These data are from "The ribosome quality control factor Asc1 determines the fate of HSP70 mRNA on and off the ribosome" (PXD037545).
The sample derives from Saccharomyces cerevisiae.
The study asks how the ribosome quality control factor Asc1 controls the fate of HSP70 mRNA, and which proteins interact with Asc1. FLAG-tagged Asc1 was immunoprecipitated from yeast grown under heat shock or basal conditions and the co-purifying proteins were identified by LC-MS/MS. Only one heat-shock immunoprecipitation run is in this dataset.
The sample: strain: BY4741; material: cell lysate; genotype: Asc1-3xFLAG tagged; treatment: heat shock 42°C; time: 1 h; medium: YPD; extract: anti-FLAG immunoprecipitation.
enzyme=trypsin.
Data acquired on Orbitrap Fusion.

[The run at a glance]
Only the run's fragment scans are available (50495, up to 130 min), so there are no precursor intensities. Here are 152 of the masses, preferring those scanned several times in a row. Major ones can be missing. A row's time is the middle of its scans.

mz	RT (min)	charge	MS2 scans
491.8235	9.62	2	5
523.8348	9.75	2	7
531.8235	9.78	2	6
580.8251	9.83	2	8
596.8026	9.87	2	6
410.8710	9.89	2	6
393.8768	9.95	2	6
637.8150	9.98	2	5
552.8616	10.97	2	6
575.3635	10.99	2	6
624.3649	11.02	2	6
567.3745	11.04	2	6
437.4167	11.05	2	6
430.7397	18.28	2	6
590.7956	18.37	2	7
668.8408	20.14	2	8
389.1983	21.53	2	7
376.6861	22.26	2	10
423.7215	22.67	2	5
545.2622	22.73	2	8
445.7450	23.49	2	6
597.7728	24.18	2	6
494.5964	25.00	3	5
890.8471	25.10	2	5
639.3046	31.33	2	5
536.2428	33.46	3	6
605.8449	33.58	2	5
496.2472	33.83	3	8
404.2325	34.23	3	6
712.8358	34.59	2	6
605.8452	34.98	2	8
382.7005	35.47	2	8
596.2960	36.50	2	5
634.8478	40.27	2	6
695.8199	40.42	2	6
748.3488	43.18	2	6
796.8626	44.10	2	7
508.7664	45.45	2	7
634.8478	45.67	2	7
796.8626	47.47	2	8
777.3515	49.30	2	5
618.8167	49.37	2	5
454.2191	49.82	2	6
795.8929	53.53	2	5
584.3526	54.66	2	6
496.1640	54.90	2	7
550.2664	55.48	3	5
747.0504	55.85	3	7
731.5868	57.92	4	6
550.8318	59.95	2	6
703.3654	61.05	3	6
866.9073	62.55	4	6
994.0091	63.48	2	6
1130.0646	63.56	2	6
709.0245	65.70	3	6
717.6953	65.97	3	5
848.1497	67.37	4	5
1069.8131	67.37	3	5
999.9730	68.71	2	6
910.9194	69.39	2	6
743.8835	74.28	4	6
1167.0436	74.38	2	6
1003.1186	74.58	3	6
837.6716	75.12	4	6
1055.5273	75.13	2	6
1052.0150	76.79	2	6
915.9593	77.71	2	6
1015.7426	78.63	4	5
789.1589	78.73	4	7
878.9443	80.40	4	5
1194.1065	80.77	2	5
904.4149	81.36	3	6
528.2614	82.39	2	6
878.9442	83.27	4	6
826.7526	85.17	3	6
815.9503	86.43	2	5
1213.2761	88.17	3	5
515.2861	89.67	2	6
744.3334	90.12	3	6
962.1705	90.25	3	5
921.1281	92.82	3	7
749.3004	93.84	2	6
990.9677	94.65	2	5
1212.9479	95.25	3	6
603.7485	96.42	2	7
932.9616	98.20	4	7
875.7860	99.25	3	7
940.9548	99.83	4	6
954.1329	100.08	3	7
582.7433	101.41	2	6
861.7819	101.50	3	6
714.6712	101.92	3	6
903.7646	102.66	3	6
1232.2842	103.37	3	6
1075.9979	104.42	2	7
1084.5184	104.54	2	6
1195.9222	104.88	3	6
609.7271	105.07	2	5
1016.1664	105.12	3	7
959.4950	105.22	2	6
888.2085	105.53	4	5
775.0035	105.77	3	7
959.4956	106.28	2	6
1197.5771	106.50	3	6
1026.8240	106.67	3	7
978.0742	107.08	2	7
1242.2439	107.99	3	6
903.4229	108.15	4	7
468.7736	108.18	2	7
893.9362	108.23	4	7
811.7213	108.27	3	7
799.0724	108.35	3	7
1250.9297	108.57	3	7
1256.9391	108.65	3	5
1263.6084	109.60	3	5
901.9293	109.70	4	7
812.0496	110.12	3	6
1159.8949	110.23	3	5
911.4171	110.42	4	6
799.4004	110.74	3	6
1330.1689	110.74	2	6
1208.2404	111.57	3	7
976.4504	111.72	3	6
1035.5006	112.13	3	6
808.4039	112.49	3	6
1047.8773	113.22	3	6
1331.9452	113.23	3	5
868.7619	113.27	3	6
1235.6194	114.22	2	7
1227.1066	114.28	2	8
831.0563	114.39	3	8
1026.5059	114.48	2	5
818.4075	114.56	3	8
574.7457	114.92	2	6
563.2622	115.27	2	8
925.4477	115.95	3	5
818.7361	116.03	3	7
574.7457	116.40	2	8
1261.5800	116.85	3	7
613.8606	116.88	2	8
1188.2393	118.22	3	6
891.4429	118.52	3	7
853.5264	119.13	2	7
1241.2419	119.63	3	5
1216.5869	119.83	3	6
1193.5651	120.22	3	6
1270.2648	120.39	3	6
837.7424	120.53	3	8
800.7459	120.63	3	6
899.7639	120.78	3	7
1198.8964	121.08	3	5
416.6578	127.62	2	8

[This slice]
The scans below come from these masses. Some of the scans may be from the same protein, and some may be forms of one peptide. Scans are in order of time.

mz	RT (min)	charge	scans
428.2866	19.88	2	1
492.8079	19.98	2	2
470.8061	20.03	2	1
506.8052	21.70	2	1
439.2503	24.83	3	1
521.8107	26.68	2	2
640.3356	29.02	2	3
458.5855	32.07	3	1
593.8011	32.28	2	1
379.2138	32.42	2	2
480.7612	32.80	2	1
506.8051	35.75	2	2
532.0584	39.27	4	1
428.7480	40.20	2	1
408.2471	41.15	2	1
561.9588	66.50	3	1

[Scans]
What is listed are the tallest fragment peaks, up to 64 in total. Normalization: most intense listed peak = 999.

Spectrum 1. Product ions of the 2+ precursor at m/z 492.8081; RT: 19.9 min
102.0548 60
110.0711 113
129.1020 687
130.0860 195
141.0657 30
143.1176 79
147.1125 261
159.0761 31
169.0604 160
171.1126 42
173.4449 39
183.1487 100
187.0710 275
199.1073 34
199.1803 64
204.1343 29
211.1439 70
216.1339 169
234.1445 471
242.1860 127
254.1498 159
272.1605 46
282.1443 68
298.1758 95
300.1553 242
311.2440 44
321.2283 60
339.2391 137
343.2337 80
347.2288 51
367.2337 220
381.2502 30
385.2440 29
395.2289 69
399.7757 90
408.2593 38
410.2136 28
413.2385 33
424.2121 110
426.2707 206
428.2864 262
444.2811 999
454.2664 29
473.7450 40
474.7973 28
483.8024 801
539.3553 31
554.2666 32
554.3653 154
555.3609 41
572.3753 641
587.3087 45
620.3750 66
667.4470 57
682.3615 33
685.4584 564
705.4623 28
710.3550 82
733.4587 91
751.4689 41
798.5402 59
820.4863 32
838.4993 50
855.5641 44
Annotation: 147.1125 y1 +K | 234.1445 y2 +S | 347.2288 y3 +I | 444.2811 y4 +P | 572.3753 y5 +K | 685.4584 y6 +I | 343.2337 y6^2 | 798.5402 y7 +I | 399.7757 y7^2 | 855.5641 y8 +G | 428.2864 y8^2 | 187.0710 b2 +EG | 300.1553 b3 +I | 413.2385 b4 +I | 751.4689 b7 +KPI | 838.4993 b8 +S | 129.1020 y1-H2O | 130.0860 y1-NH3 | 216.1339 y2-H2O | 426.2707 y4-H2O | 554.3653 y5-H2O | 667.4470 y6-H2O | 169.0604 b2-H2O | 282.1443 b3-H2O | 395.2289 b4-H2O | 620.3750 b6-H2O | 733.4587 b7-H2O | 367.2337 b7-H2O^2 | 820.4863 b8-H2O | 102.0548 a1 | 159.0761 a2 | 272.1605 a3 | 385.2440 a4 | 483.8024 precursor-H2O^2 | 143.1176 int GI-CO | 171.1126 int GI | 183.1487 int PI-CO | 211.1439 int PI | 242.1860 int IK | 298.1758 int PIS | 339.2391 int IKP
Possible identities:
1) EGIIKPISK (prob. 0.99)

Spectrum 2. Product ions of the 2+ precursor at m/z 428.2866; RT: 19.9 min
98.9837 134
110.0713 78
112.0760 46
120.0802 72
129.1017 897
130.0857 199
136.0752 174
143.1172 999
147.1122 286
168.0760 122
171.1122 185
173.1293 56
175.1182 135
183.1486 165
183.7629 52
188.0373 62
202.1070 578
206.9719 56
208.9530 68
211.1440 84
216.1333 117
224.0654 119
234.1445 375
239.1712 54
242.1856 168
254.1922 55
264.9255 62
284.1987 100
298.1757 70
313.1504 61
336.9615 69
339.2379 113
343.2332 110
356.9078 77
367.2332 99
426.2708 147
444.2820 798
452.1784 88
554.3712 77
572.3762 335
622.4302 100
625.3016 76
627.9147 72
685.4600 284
Relative to scan 1, this peptide measures about 129.04 Da lighter. Recurring here: that scan's y1, y2, y4, y5, y6 and y6^2. Moved by the same mass: that scan's b3 to 171.1122 (b2 here), b4 to 284.1987 (b3 here), b7 to 622.4302 (b6 here).
Annotation: 147.1122 y1 +K | 234.1445 y2 +S | 444.2820 y4 +PI | 572.3762 y5 +K | 685.4600 y6 +I | 343.2332 y6^2 | 171.1122 b2 +GI | 284.1987 b3 +I | 622.4302 b6 +KPI | 129.1017 y1-H2O | 130.0857 y1-NH3 | 216.1333 y2-H2O | 426.2708 y4-H2O | 554.3712 y5-H2O | 143.1172 a2 | 183.1486 int PI-CO | 211.1440 int PI | 242.1856 int IK | 298.1757 int PIS | 339.2379 int IKP
Possible identities:
1) GIIKPISK (prob. 0.98)

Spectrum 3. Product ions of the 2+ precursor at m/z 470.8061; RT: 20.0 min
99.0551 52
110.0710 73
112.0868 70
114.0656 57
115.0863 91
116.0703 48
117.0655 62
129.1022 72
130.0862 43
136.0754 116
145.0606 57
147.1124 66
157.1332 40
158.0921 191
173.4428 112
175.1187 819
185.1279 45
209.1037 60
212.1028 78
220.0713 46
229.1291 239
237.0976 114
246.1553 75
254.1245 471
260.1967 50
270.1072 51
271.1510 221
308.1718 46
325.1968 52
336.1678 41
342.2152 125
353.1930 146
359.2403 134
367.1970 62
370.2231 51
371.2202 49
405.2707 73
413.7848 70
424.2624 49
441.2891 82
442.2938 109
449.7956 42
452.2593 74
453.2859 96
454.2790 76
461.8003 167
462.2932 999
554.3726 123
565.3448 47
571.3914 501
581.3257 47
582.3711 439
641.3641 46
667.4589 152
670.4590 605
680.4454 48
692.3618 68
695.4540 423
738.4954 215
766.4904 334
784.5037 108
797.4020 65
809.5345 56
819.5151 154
Annotation: 175.1187 y1 +R | 246.1553 y2 +A | 359.2403 y3 +L | 571.3914 y5 +VI | 670.4590 y6 +V | 413.7848 y7^2 +R | 271.1510 b2 +NR | 370.2231 b3 +V | 582.3711 b5 +VI | 695.4540 b6 +L | 766.4904 b7 +A | 158.0921 y1-NH3 | 229.1291 y2-NH3 | 342.2152 y3-NH3 | 809.5345 y7-NH3 | 405.2707 y7-NH3^2 | 254.1245 b2-NH3 | 353.1930 b3-NH3 | 452.2593 b4-NH3 | 565.3448 b5-NH3 | 554.3726 a5 | 667.4589 a6 | 738.4954 a7 | 461.8003 precursor-H2O^2 | 462.2932 precursor-NH3^2 | 157.1332 int LA-CO | 185.1279 int LA | 112.0868 Imm-R-NH3
Possible identities:
1) NRVVILAR (prob. 0.99)

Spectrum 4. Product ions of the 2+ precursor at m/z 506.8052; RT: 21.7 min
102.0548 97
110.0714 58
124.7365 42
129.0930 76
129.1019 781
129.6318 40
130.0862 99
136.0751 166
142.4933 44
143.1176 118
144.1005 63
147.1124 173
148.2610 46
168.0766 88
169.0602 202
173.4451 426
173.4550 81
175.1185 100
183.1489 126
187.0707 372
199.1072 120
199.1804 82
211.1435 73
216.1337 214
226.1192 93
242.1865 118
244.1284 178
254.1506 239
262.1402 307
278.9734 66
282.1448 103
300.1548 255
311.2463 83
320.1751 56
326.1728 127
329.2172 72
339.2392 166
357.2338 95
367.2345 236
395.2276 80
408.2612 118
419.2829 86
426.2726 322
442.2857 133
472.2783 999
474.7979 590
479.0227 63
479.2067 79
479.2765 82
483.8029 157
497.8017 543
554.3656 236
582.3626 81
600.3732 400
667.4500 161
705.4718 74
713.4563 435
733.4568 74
Compared with scan 1, this peptide measures about 27.99 Da heavier. Shared peaks include scan 1's b2, b3 and y1. Shifted by that mass, divided by the ion's charge: scan 1's y2 to 262.1402, y4 to 472.2783, y5 to 600.3732, y6 to 713.4563, y6^2 to 357.2338.
Annotation: 147.1124 y1 +K | 262.1402 y2 +S[+27.9949] | 472.2783 y4 +PI | 600.3732 y5 +K | 713.4563 y6 +I | 357.2338 y6^2 | 442.2857 y8^2 +GI | 187.0707 b2 +EG | 300.1548 b3 +I | 129.1019 y1-H2O | 130.0862 y1-NH3 | 244.1284 y2-H2O | 582.3626 y5-H2O | 169.0602 b2-H2O | 282.1448 b3-H2O | 395.2276 b4-H2O | 733.4568 b7-H2O | 367.2345 b7-H2O^2 | 102.0548 a1 | 497.8017 precursor-H2O^2 | 183.1489 int PI-CO | 211.1435 int PI | 242.1865 int IK | 326.1728 int PIS[+27.9949] | 339.2392 int IKP
Possible identities:
1) EGIIKPIS[+27.9949]K (prob. 0.90)

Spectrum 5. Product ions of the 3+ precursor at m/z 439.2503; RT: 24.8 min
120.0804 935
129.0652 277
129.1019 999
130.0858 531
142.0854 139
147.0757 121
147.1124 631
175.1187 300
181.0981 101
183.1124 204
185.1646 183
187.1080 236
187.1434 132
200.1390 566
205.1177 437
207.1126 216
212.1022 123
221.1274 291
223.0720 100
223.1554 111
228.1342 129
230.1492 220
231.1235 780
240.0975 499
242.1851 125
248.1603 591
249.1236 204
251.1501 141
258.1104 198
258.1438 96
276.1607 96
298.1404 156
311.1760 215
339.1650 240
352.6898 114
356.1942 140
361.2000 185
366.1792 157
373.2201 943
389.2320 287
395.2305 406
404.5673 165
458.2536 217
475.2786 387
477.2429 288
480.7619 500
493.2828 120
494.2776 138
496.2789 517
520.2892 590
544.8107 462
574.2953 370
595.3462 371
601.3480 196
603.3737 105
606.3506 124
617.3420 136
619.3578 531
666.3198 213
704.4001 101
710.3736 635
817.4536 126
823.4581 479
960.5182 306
Annotation: 147.1124 y1 +K | 248.1603 y2 +T | 395.2305 y3 +F | 496.2789 y4 +T | 595.3462 y5 +V | 710.3736 y6 +D | 823.4581 y7 +I | 960.5182 y8 +H | 480.7619 y8^2 | 544.8107 y9^2 +K | 601.3480 y10^2 +L | 228.1342 b2 +NL | 493.2828 b4 +KH | 361.2000 b6^2 +ID | 129.1019 y1-H2O | 130.0858 y1-NH3 | 230.1492 y2-H2O | 475.2786 b4-H2O | 352.6898 b6-NH3^2 | 200.1390 a2 | 221.1274 int TF-CO | 223.1554 int HI-CO | 242.1851 int LK | 249.1236 int TF | 251.1501 int HI | 366.1792 int HID | 120.0804 Imm-F
Possible identities:
1) NLKHIDVTFTK (prob. 0.99)

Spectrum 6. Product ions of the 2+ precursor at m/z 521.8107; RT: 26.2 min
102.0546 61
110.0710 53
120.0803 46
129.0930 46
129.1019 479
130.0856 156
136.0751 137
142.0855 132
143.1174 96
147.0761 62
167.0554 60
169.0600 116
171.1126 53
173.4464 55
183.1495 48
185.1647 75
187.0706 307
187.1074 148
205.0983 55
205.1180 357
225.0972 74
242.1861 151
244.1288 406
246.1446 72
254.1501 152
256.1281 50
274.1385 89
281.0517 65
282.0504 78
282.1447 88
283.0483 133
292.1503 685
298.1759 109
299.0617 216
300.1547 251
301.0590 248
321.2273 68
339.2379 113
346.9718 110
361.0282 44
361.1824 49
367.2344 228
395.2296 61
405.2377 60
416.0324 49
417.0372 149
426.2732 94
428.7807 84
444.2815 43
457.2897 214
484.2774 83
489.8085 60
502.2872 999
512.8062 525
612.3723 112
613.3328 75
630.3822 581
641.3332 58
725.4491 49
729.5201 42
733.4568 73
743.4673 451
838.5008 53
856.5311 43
Annotation: none
Possible identities: not identified

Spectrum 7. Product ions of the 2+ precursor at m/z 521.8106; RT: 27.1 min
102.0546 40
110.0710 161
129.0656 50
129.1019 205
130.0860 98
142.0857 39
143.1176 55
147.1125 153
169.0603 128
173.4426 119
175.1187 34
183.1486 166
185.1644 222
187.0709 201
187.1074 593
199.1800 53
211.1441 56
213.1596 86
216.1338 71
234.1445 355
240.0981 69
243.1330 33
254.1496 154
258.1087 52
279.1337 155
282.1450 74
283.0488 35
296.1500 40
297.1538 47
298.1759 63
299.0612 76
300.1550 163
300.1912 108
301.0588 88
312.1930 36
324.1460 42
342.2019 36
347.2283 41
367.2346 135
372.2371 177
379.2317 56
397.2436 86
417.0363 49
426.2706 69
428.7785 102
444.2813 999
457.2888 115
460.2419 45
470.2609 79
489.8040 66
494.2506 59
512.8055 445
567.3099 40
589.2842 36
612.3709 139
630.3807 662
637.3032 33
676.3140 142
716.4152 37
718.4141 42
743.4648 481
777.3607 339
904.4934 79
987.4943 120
Relative to scan 1, the neutral mass is about 58.00 Da heavier. The peaks in common include that scan's b2, b3, y1, y2, y3 and y4. Moved by the same mass, divided by the ion's charge: that scan's y5 to 630.3807, y6 to 743.4648, y6^2 to 372.2371, y7^2 to 428.7785, y8^2 to 457.2888.
Annotation: 147.1125 y1 +K | 234.1445 y2 +S | 347.2283 y3 +I | 444.2813 y4 +P | 630.3807 y5 +K[+58.0055] | 743.4648 y6 +I | 372.2371 y6^2 | 428.7785 y7^2 +I | 457.2888 y8^2 +G | 187.0709 b2 +EG | 300.1550 b3 +I | 129.1019 y1-H2O | 130.0860 y1-NH3 | 216.1338 y2-H2O | 426.2706 y4-H2O | 612.3709 y5-H2O | 169.0603 b2-H2O | 282.1450 b3-H2O | 102.0546 a1 | 512.8055 precursor-H2O^2 | 183.1486 int PI-CO | 211.1441 int PI | 298.1759 int PIS | 300.1912 int IK[+58.0055] | 397.2436 int IK[+58.0055]P
Possible identities:
1) EGIIK[+58.0055]PISK (prob. 0.75)
2) something else (prob. 0.25)

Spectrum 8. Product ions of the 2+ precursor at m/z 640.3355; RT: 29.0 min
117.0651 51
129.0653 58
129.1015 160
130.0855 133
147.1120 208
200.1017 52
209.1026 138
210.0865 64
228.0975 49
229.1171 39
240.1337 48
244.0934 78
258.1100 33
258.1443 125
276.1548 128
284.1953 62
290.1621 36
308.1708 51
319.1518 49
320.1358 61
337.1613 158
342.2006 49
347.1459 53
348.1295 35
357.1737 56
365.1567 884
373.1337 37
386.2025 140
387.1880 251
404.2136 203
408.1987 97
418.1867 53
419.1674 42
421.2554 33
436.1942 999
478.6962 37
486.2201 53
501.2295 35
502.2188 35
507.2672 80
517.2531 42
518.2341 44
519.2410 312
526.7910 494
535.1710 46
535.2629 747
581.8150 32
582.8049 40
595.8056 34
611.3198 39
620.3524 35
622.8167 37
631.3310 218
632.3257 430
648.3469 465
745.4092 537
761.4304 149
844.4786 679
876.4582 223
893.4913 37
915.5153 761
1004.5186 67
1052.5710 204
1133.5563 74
Annotation: 147.1120 y1 +K | 276.1548 y2 +E | 404.2136 y3 +Q | 519.2410 y4 +D | 632.3257 y5 +L | 745.4092 y6 +I | 844.4786 y7 +V | 915.5153 y8 +A | 1052.5710 y9 +H | 526.7910 y9^2 | 228.0975 b2 +[+27.9949]-AQ | 365.1567 b3 +H | 436.1942 b4 +A | 535.2629 b5 +V | 648.3469 b6 +I | 761.4304 b7 +L | 876.4582 b8 +D | 1004.5186 b9 +Q | 1133.5563 b10 +E | 129.1015 y1-H2O | 130.0855 y1-NH3 | 258.1443 y2-H2O | 386.2025 y3-H2O | 387.1880 y3-NH3 | 501.2295 y4-H2O | 502.2188 y4-NH3 | 581.8150 y10-H2O^2 | 210.0865 b2-H2O | 347.1459 b3-H2O | 348.1295 b3-NH3 | 418.1867 b4-H2O | 419.1674 b4-NH3 | 517.2531 b5-H2O | 518.2341 b5-NH3 | 200.1017 a2 | 337.1613 a3 | 408.1987 a4 | 507.2672 a5 | 620.3524 a6 | 631.3310 precursor-H2O^2 | 209.1026 int HA | 229.1171 int LD | 244.0934 int DQ | 258.1100 int QE | 284.1953 int AVI | 308.1708 int HAV | 342.2006 int ILD | 373.1337 int DQE | 421.2554 int HAVI | 486.2201 int LDQE
Possible identities:
1) [+27.9949]-AQHAVILDQEK (prob. 0.85)
2) something else (prob. 0.15)

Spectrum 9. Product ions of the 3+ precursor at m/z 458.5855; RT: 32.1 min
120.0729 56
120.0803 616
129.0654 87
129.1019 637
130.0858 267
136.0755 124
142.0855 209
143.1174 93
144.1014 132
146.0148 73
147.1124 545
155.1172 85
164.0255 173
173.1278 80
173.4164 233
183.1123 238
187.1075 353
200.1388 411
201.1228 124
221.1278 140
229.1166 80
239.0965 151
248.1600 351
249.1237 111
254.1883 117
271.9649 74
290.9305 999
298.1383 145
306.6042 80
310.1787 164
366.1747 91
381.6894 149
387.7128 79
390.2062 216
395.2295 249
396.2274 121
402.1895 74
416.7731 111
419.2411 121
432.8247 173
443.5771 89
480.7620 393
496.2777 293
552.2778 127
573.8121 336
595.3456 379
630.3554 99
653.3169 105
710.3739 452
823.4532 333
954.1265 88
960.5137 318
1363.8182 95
Relative to scan 5, this peptide measures about 58.01 Da heavier. The peaks in common include scan 5's y2, y3, y4, y5, y6, y7, y8 and y8^2. Shifted by that mass, divided by the ion's charge: that scan's b6^2 to 390.2062, y9^2 to 573.8121, y10^2 to 630.3554.
Annotation: 147.1124 y1 +K | 248.1600 y2 +T | 395.2295 y3 +F | 496.2777 y4 +T | 595.3456 y5 +V | 710.3739 y6 +D | 823.4532 y7 +I | 960.5137 y8 +H | 480.7620 y8^2 | 573.8121 y9^2 +K[+58.0055] | 630.3554 y10^2 +L | 390.2062 b6^2 | 129.1019 y1-H2O | 130.0858 y1-NH3 | 396.2274 b3-H2O | 381.6894 b6-NH3^2 | 200.1388 a2 | 173.1278 int VT-CO | 183.1123 int VT-H2O | 201.1228 int VT | 221.1278 int TF-CO | 229.1166 int ID | 249.1237 int TF | 366.1747 int HID | 552.2778 int K[+58.0055]HID | 120.0803 Imm-F
Possible identities:
1) NLK[+58.0055]HIDVTFTK (prob. 0.75)
2) something else (prob. 0.25)

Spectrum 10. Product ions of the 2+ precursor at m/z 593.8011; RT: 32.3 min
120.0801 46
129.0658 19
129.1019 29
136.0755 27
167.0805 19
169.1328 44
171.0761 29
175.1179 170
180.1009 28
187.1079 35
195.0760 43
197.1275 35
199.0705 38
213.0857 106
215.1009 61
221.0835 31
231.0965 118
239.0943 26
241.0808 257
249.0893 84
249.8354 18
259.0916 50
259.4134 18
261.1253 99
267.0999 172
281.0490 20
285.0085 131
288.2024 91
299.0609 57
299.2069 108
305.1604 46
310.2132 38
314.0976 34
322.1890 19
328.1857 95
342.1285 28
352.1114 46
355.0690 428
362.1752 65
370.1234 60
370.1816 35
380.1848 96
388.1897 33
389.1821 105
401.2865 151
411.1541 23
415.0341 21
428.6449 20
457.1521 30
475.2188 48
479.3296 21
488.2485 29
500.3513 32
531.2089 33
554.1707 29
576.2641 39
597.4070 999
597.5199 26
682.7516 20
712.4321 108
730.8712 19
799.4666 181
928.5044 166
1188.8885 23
Annotation: 175.1179 y1 +R | 288.2024 y2 +I | 401.2865 y3 +I | 500.3513 y4 +V | 597.4070 y5 +P | 299.2069 y5^2 | 712.4321 y6 +D | 799.4666 y7 +S | 928.5044 y8 +E | 259.0916 b2 +EE | 241.0808 b2-H2O | 370.1234 b3-H2O | 457.1521 b4-H2O | 231.0965 a2 | 169.1328 int PV-CO | 197.1275 int PV | 213.0857 int DP | 310.2132 int PVI
Possible identities:
1) EEESDPVIIR (prob. 0.99)

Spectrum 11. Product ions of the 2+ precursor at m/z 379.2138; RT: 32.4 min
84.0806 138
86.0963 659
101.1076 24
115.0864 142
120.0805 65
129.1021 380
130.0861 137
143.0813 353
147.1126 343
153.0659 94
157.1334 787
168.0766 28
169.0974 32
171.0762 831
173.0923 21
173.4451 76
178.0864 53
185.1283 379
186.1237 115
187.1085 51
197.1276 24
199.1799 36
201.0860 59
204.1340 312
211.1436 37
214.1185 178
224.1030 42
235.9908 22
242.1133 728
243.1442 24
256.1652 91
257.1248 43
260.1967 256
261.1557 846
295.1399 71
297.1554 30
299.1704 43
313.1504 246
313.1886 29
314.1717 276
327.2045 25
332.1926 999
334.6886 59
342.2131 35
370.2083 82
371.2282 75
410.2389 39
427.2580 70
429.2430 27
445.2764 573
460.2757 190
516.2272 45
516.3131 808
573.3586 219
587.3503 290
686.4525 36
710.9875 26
Annotation: 147.1126 y1 +K | 204.1340 y2 +G | 261.1557 y3 +G | 332.1926 y4 +A | 445.2764 y5 +L | 516.3131 y6 +A | 587.3503 y7 +A | 171.0762 b2 +[+27.9949]-AA | 242.1133 b3 +A | 313.1504 b4 +A | 129.1021 y1-H2O | 130.0861 y1-NH3 | 186.1237 y2-H2O | 187.1085 y2-NH3 | 243.1442 y3-H2O | 153.0659 b2-H2O | 224.1030 b3-H2O | 295.1399 b4-H2O | 143.0813 a2 | 214.1185 a3 | 370.2083 precursor-H2O^2 | 157.1334 int AL-CO | 185.1283 int AL | 256.1652 int AAL | 299.1704 int LAGG | 313.1886 int ALAG | 327.2045 int AAAL | 84.0806 Imm-K-NH3 | 86.0963 Imm-L/I | 101.1076 Imm-K
Possible identities:
1) [+27.9949]-AAAALAGGK (prob. 0.85)
2) something else (prob. 0.15)

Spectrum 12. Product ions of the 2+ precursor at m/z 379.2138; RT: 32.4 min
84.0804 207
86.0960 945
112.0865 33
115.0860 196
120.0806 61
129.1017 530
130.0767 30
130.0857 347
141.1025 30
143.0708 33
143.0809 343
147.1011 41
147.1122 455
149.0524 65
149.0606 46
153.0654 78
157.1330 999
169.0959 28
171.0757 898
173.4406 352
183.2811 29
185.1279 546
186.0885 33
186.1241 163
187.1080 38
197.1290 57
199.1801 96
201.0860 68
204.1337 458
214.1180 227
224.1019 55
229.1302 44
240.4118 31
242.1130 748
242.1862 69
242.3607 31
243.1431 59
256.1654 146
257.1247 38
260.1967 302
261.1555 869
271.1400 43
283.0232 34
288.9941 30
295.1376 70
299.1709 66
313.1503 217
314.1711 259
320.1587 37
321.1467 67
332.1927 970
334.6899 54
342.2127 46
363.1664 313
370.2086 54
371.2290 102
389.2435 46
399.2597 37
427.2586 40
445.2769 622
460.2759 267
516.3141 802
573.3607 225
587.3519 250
Same precursor as scan 11 and at about the same time. The peaks in common include that scan's b4, y1, y2, y3, y4, y5, y6 and y7.
Annotation: 147.1122 y1 +K | 204.1337 y2 +G | 261.1555 y3 +G | 332.1927 y4 +A | 445.2769 y5 +L | 516.3141 y6 +A | 587.3519 y7 +A | 171.0757 b2 +[+27.9949]-AA | 242.1130 b3 +A | 313.1503 b4 +A | 129.1017 y1-H2O | 130.0857 y1-NH3 | 186.1241 y2-H2O | 187.1080 y2-NH3 | 243.1431 y3-H2O | 153.0654 b2-H2O | 224.1019 b3-H2O | 295.1376 b4-H2O | 143.0809 a2 | 214.1180 a3 | 370.2086 precursor-H2O^2 | 157.1330 int AL-CO | 185.1279 int AL | 186.0885 int AGG | 256.1654 int AAL | 299.1709 int LAGG | 84.0804 Imm-K-NH3 | 86.0960 Imm-L/I
Possible identities:
1) [+27.9949]-AAAALAGGK (prob. 0.85)
2) something else (prob. 0.15)

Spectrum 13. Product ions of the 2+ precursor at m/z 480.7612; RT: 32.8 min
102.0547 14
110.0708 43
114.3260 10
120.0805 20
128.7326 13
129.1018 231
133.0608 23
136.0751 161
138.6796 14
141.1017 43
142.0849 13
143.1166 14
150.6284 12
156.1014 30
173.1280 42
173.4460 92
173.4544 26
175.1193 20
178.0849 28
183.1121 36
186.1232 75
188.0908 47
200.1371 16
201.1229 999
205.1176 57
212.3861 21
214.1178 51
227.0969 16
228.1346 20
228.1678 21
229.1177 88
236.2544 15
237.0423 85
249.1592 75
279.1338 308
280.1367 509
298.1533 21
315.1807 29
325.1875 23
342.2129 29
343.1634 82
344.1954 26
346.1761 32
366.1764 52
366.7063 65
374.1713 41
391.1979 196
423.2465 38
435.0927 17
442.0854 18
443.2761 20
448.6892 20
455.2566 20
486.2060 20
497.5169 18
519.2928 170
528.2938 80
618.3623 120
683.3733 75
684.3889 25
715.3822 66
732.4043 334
Annotation: none
Possible identities: no peptide assigned

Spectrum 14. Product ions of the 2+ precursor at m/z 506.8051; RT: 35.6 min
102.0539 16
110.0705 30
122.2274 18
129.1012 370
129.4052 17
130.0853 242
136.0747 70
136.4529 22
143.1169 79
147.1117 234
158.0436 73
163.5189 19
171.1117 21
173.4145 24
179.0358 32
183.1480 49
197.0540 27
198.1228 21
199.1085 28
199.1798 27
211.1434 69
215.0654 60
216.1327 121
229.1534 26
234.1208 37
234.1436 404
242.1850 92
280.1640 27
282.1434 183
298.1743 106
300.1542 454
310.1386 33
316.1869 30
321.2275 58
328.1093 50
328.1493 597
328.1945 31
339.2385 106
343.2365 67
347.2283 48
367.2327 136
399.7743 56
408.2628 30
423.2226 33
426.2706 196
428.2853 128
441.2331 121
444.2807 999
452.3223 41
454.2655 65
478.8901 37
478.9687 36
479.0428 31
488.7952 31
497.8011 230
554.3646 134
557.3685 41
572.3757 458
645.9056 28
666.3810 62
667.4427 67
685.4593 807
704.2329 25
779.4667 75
Relative to scan 1, this peptide measures about 27.99 Da heavier. Recurring here: that scan's y2, y3, y4, y5, y6, y6^2, y7^2 and y8^2. Shifted by that mass: scan 1's b2 to 215.0654, b3 to 328.1493, b4 to 441.2331, b7 to 779.4667.
Annotation: 147.1117 y1 +K | 234.1436 y2 +S | 347.2283 y3 +I | 444.2807 y4 +P | 572.3757 y5 +K | 685.4593 y6 +I | 343.2365 y6^2 | 399.7743 y7^2 +I | 428.2853 y8^2 +G | 158.0436 b1 +[+27.9949]-E | 215.0654 b2 +G | 328.1493 b3 +I | 441.2331 b4 +I | 666.3810 b6 +KP | 779.4667 b7 +I | 129.1012 y1-H2O | 130.0853 y1-NH3 | 216.1327 y2-H2O | 426.2706 y4-H2O | 554.3646 y5-H2O | 667.4427 y6-H2O | 197.0540 b2-H2O | 310.1386 b3-H2O | 423.2226 b4-H2O | 300.1542 a3 | 497.8011 precursor-H2O^2 | 143.1169 int GI-CO | 171.1117 int GI | 183.1480 int PI-CO | 211.1434 int PI | 242.1850 int IK | 280.1640 int PIS-H2O | 298.1743 int PIS | 339.2385 int IKP | 452.3223 int IIKP | 102.0539 Imm-E
Possible identities:
1) [+27.9949]-EGIIKPISK (prob. 0.90)

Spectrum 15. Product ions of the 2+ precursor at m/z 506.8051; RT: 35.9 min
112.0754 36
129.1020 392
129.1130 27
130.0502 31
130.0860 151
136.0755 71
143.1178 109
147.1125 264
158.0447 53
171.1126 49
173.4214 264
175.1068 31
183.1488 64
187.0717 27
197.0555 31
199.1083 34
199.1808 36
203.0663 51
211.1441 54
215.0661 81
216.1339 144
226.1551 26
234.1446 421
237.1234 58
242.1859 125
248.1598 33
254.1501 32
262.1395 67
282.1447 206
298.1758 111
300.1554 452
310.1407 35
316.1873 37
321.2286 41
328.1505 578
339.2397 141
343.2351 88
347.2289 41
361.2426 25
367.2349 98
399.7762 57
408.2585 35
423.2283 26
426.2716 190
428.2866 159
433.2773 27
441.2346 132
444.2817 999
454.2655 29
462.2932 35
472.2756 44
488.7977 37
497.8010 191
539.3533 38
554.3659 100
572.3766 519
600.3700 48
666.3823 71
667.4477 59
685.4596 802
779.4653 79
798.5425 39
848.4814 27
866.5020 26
The same precursor as scan 14 and at about the same time. Shared peaks include scan 14's y2, y3, y4, y5, y6, y6^2, y7^2 and y8^2.
Annotation: 147.1125 y1 +K | 234.1446 y2 +S | 347.2289 y3 +I | 444.2817 y4 +P | 572.3766 y5 +K | 685.4596 y6 +I | 343.2351 y6^2 | 798.5425 y7 +I | 399.7762 y7^2 | 428.2866 y8^2 +G | 158.0447 b1 +[+27.9949]-E | 215.0661 b2 +G | 328.1505 b3 +I | 441.2346 b4 +I | 666.3823 b6 +KP | 779.4653 b7 +I | 866.5020 b8 +S | 129.1020 y1-H2O | 130.0860 y1-NH3 | 216.1339 y2-H2O | 426.2716 y4-H2O | 554.3659 y5-H2O | 667.4477 y6-H2O | 197.0555 b2-H2O | 310.1407 b3-H2O | 423.2283 b4-H2O | 848.4814 b8-H2O | 130.0502 a1 | 187.0717 a2 | 300.1554 a3 | 497.8010 precursor-H2O^2 | 143.1178 int GI-CO | 171.1126 int GI | 183.1488 int PI-CO | 211.1441 int PI | 226.1551 int KP | 242.1859 int IK | 298.1758 int PIS | 339.2397 int IKP
Possible identities:
1) [+27.9949]-EGIIKPISK (prob. 0.90)

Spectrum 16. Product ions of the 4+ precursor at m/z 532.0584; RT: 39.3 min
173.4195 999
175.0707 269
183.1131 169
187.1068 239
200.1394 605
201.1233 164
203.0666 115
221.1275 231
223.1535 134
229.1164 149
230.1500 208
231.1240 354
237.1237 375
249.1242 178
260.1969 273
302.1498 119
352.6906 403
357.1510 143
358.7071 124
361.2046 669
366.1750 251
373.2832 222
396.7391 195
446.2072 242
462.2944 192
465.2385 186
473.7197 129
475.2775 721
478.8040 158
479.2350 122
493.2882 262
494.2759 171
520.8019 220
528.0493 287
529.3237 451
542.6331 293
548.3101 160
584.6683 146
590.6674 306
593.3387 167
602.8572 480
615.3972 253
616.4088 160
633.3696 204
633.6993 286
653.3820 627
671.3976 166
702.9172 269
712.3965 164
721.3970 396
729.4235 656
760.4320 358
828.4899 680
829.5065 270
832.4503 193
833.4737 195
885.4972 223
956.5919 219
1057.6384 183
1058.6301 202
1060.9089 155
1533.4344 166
Relative to scan 5, this peptide measures about 809.48 Da heavier. Recurring here: scan 5's b4 and b6^2. Moved by the same mass, divided by the ion's charge: that scan's y1 to 956.5919 (y8 here), y2 to 1057.6384 (y9 here), y8^2 to 885.4972 (y15^2 here).
Annotation: 260.1969 y2 +IK | 373.2832 y3 +L | 729.4235 y6 +NNQ | 828.4899 y7 +V | 956.5919 y8 +K | 478.8040 y8^2 | 1057.6384 y9 +T | 529.3237 y9^2 | 602.8572 y10^2 +F | 653.3820 y11^2 +T | 702.9172 y12^2 +V | 760.4320 y13^2 +D | 885.4972 y15^2 +HI | 590.6674 y15^3 | 633.3696 y16^3 +K | 493.2882 b4 | 721.3970 b6 +ID | 361.2046 b6^2 | 712.3965 y6-NH3 | 520.8019 y9-NH3^2 | 475.2775 b4-H2O | 352.6906 b6-NH3^2 | 200.1394 a2 | 183.1131 int VT-H2O | 201.1233 int VT | 221.1275 int TF-CO | 230.1500 int TK | 249.1242 int TF | 357.1510 int NNQ | 366.1750 int HID | 494.2759 int KHID | 633.6993 y16^3+i
Possible identities:
1) NLKHIDVTFTKVNNQLIK (prob. 0.99)

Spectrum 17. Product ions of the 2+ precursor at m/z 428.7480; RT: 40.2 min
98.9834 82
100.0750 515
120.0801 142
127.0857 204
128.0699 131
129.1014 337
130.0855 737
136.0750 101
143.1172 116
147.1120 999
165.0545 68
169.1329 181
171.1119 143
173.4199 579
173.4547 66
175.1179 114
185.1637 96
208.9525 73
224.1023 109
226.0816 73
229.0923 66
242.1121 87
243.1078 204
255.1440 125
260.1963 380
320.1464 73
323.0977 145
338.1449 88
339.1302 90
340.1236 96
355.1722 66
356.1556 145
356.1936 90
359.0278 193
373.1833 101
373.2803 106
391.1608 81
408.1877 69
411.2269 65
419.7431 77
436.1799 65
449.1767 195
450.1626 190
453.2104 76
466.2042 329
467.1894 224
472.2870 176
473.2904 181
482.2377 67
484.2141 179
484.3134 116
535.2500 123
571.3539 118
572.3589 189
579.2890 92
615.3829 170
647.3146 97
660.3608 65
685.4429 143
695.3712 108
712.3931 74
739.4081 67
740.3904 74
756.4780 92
Annotation: 147.1120 y1 +K | 260.1963 y2 +I | 373.2803 y3 +L | 615.3829 y5 +NQ | 128.0699 b1 +[+27.9949]-V | 242.1121 b2 +N | 356.1556 b3 +N | 484.2141 b4 +Q | 129.1014 y1-H2O | 130.0855 y1-NH3 | 484.3134 y4-NH3 | 712.3931 y6-NH3 | 224.1023 b2-H2O | 338.1449 b3-H2O | 339.1302 b3-NH3 | 466.2042 b4-H2O | 467.1894 b4-NH3 | 579.2890 b5-H2O | 100.0750 a1 | 419.7431 precursor-H2O^2 | 229.0923 int NN | 243.1078 int NQ | 356.1936 int NQL
Possible identities:
1) [+27.9949]-VNNQLIK (prob. 0.85)
2) something else (prob. 0.15)

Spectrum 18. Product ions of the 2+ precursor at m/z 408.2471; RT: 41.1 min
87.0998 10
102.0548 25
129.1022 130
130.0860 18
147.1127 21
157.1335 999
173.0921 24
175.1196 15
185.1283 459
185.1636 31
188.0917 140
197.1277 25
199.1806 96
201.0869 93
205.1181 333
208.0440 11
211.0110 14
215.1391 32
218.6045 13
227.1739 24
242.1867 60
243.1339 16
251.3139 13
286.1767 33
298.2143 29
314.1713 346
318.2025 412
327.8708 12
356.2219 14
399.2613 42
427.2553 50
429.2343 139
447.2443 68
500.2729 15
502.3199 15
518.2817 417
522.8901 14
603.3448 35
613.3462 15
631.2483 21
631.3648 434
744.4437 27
Annotation: 147.1127 y1 +K | 518.2817 y4 +EIE | 631.3648 y5 +L | 185.1283 b2 +IA | 298.2143 b3 +L | 427.2553 b4 +E | 129.1022 y1-H2O | 130.0860 y1-NH3 | 500.2729 y4-H2O | 157.1335 a2 | 399.2613 a4 | 215.1391 int LE-CO | 243.1339 int LE | 314.1713 int ALE | 102.0548 Imm-E
Possible identities:
1) IALEIEK (prob. 0.35)
2) AIELLEK (prob. 0.25)
3) something else (prob. 0.40)

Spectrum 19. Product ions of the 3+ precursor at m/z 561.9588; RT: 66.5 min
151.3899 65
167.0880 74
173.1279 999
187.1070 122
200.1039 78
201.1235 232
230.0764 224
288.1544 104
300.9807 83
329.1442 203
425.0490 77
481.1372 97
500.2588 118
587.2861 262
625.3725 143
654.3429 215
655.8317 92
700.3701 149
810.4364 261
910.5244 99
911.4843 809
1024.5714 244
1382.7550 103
Annotation: 654.3429 y5 | 810.4364 y7 +GV | 911.4843 y8 +T | 1024.5714 y9 +I | 201.1235 b2 +SL | 173.1279 a2 | 230.0764 int DN | 288.1544 int TK[+58.0055] | 329.1442 int VDN
Possible identities:
1) SLVDNMITGVTK[+58.0055]GYK (prob. 0.30)
2) SLVDNMITGVTKGYK[+58.0055] (prob. 0.05)
3) something else (prob. 0.65)

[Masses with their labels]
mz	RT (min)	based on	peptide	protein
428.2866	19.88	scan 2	GIIKPISK	RPS25A (or a close relative)
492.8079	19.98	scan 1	EGIIKPISK	RPS25A (or a close relative)
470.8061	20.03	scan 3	NRVVILAR	RPL32
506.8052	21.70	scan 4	EGIIKPIS[+27.9949]K	RPS25A (or a close relative)
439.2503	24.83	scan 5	NLKHIDVTFTK	RPL9A (or a close relative)
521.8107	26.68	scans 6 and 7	EGIIK[+58.0055]PISK (uncertain)	RPS25A (or a close relative), if the peptide is right
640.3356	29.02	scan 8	[+27.9949]-AQHAVILDQEK	RPS25A (or a close relative)
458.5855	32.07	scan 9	NLK[+58.0055]HIDVTFTK (uncertain)	RPL9A (or a close relative), if the peptide is right
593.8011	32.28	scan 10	EEESDPVIIR	RPG1
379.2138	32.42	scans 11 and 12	[+27.9949]-AAAALAGGK	RPS25A (or a close relative)
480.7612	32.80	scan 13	no label	-
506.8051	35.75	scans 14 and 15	[+27.9949]-EGIIKPISK	RPS25A (or a close relative)
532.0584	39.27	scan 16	NLKHIDVTFTKVNNQLIK	RPL9A (or a close relative)
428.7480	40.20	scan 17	[+27.9949]-VNNQLIK	RPL9A (or a close relative)
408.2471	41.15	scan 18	IALEIEK (only a guess)	-
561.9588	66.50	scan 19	SLVDNMITGVTK[+58.0055]GYK (only a guess)	RPL9A (or a close relative), if the peptide is right

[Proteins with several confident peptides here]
- Scans 1, 2, 4, 8, 11, 12, 14 and 15: 4 peptides of Small ribosomal subunit protein eS25A (RPS25A, Q3E792). These scans cover residues 13-21, 36-46 and 86-94 of its 108 residues. Each could also come from a close relative. Scan 7 may belong here too.
- Scans 5, 16 and 17: 3 peptides of Large ribosomal subunit protein uL6A (RPL9A, P05738). These scans cover residues 37-54 of its 191 residues. Each could also come from a close relative. Scans 9 and 19 may belong here too.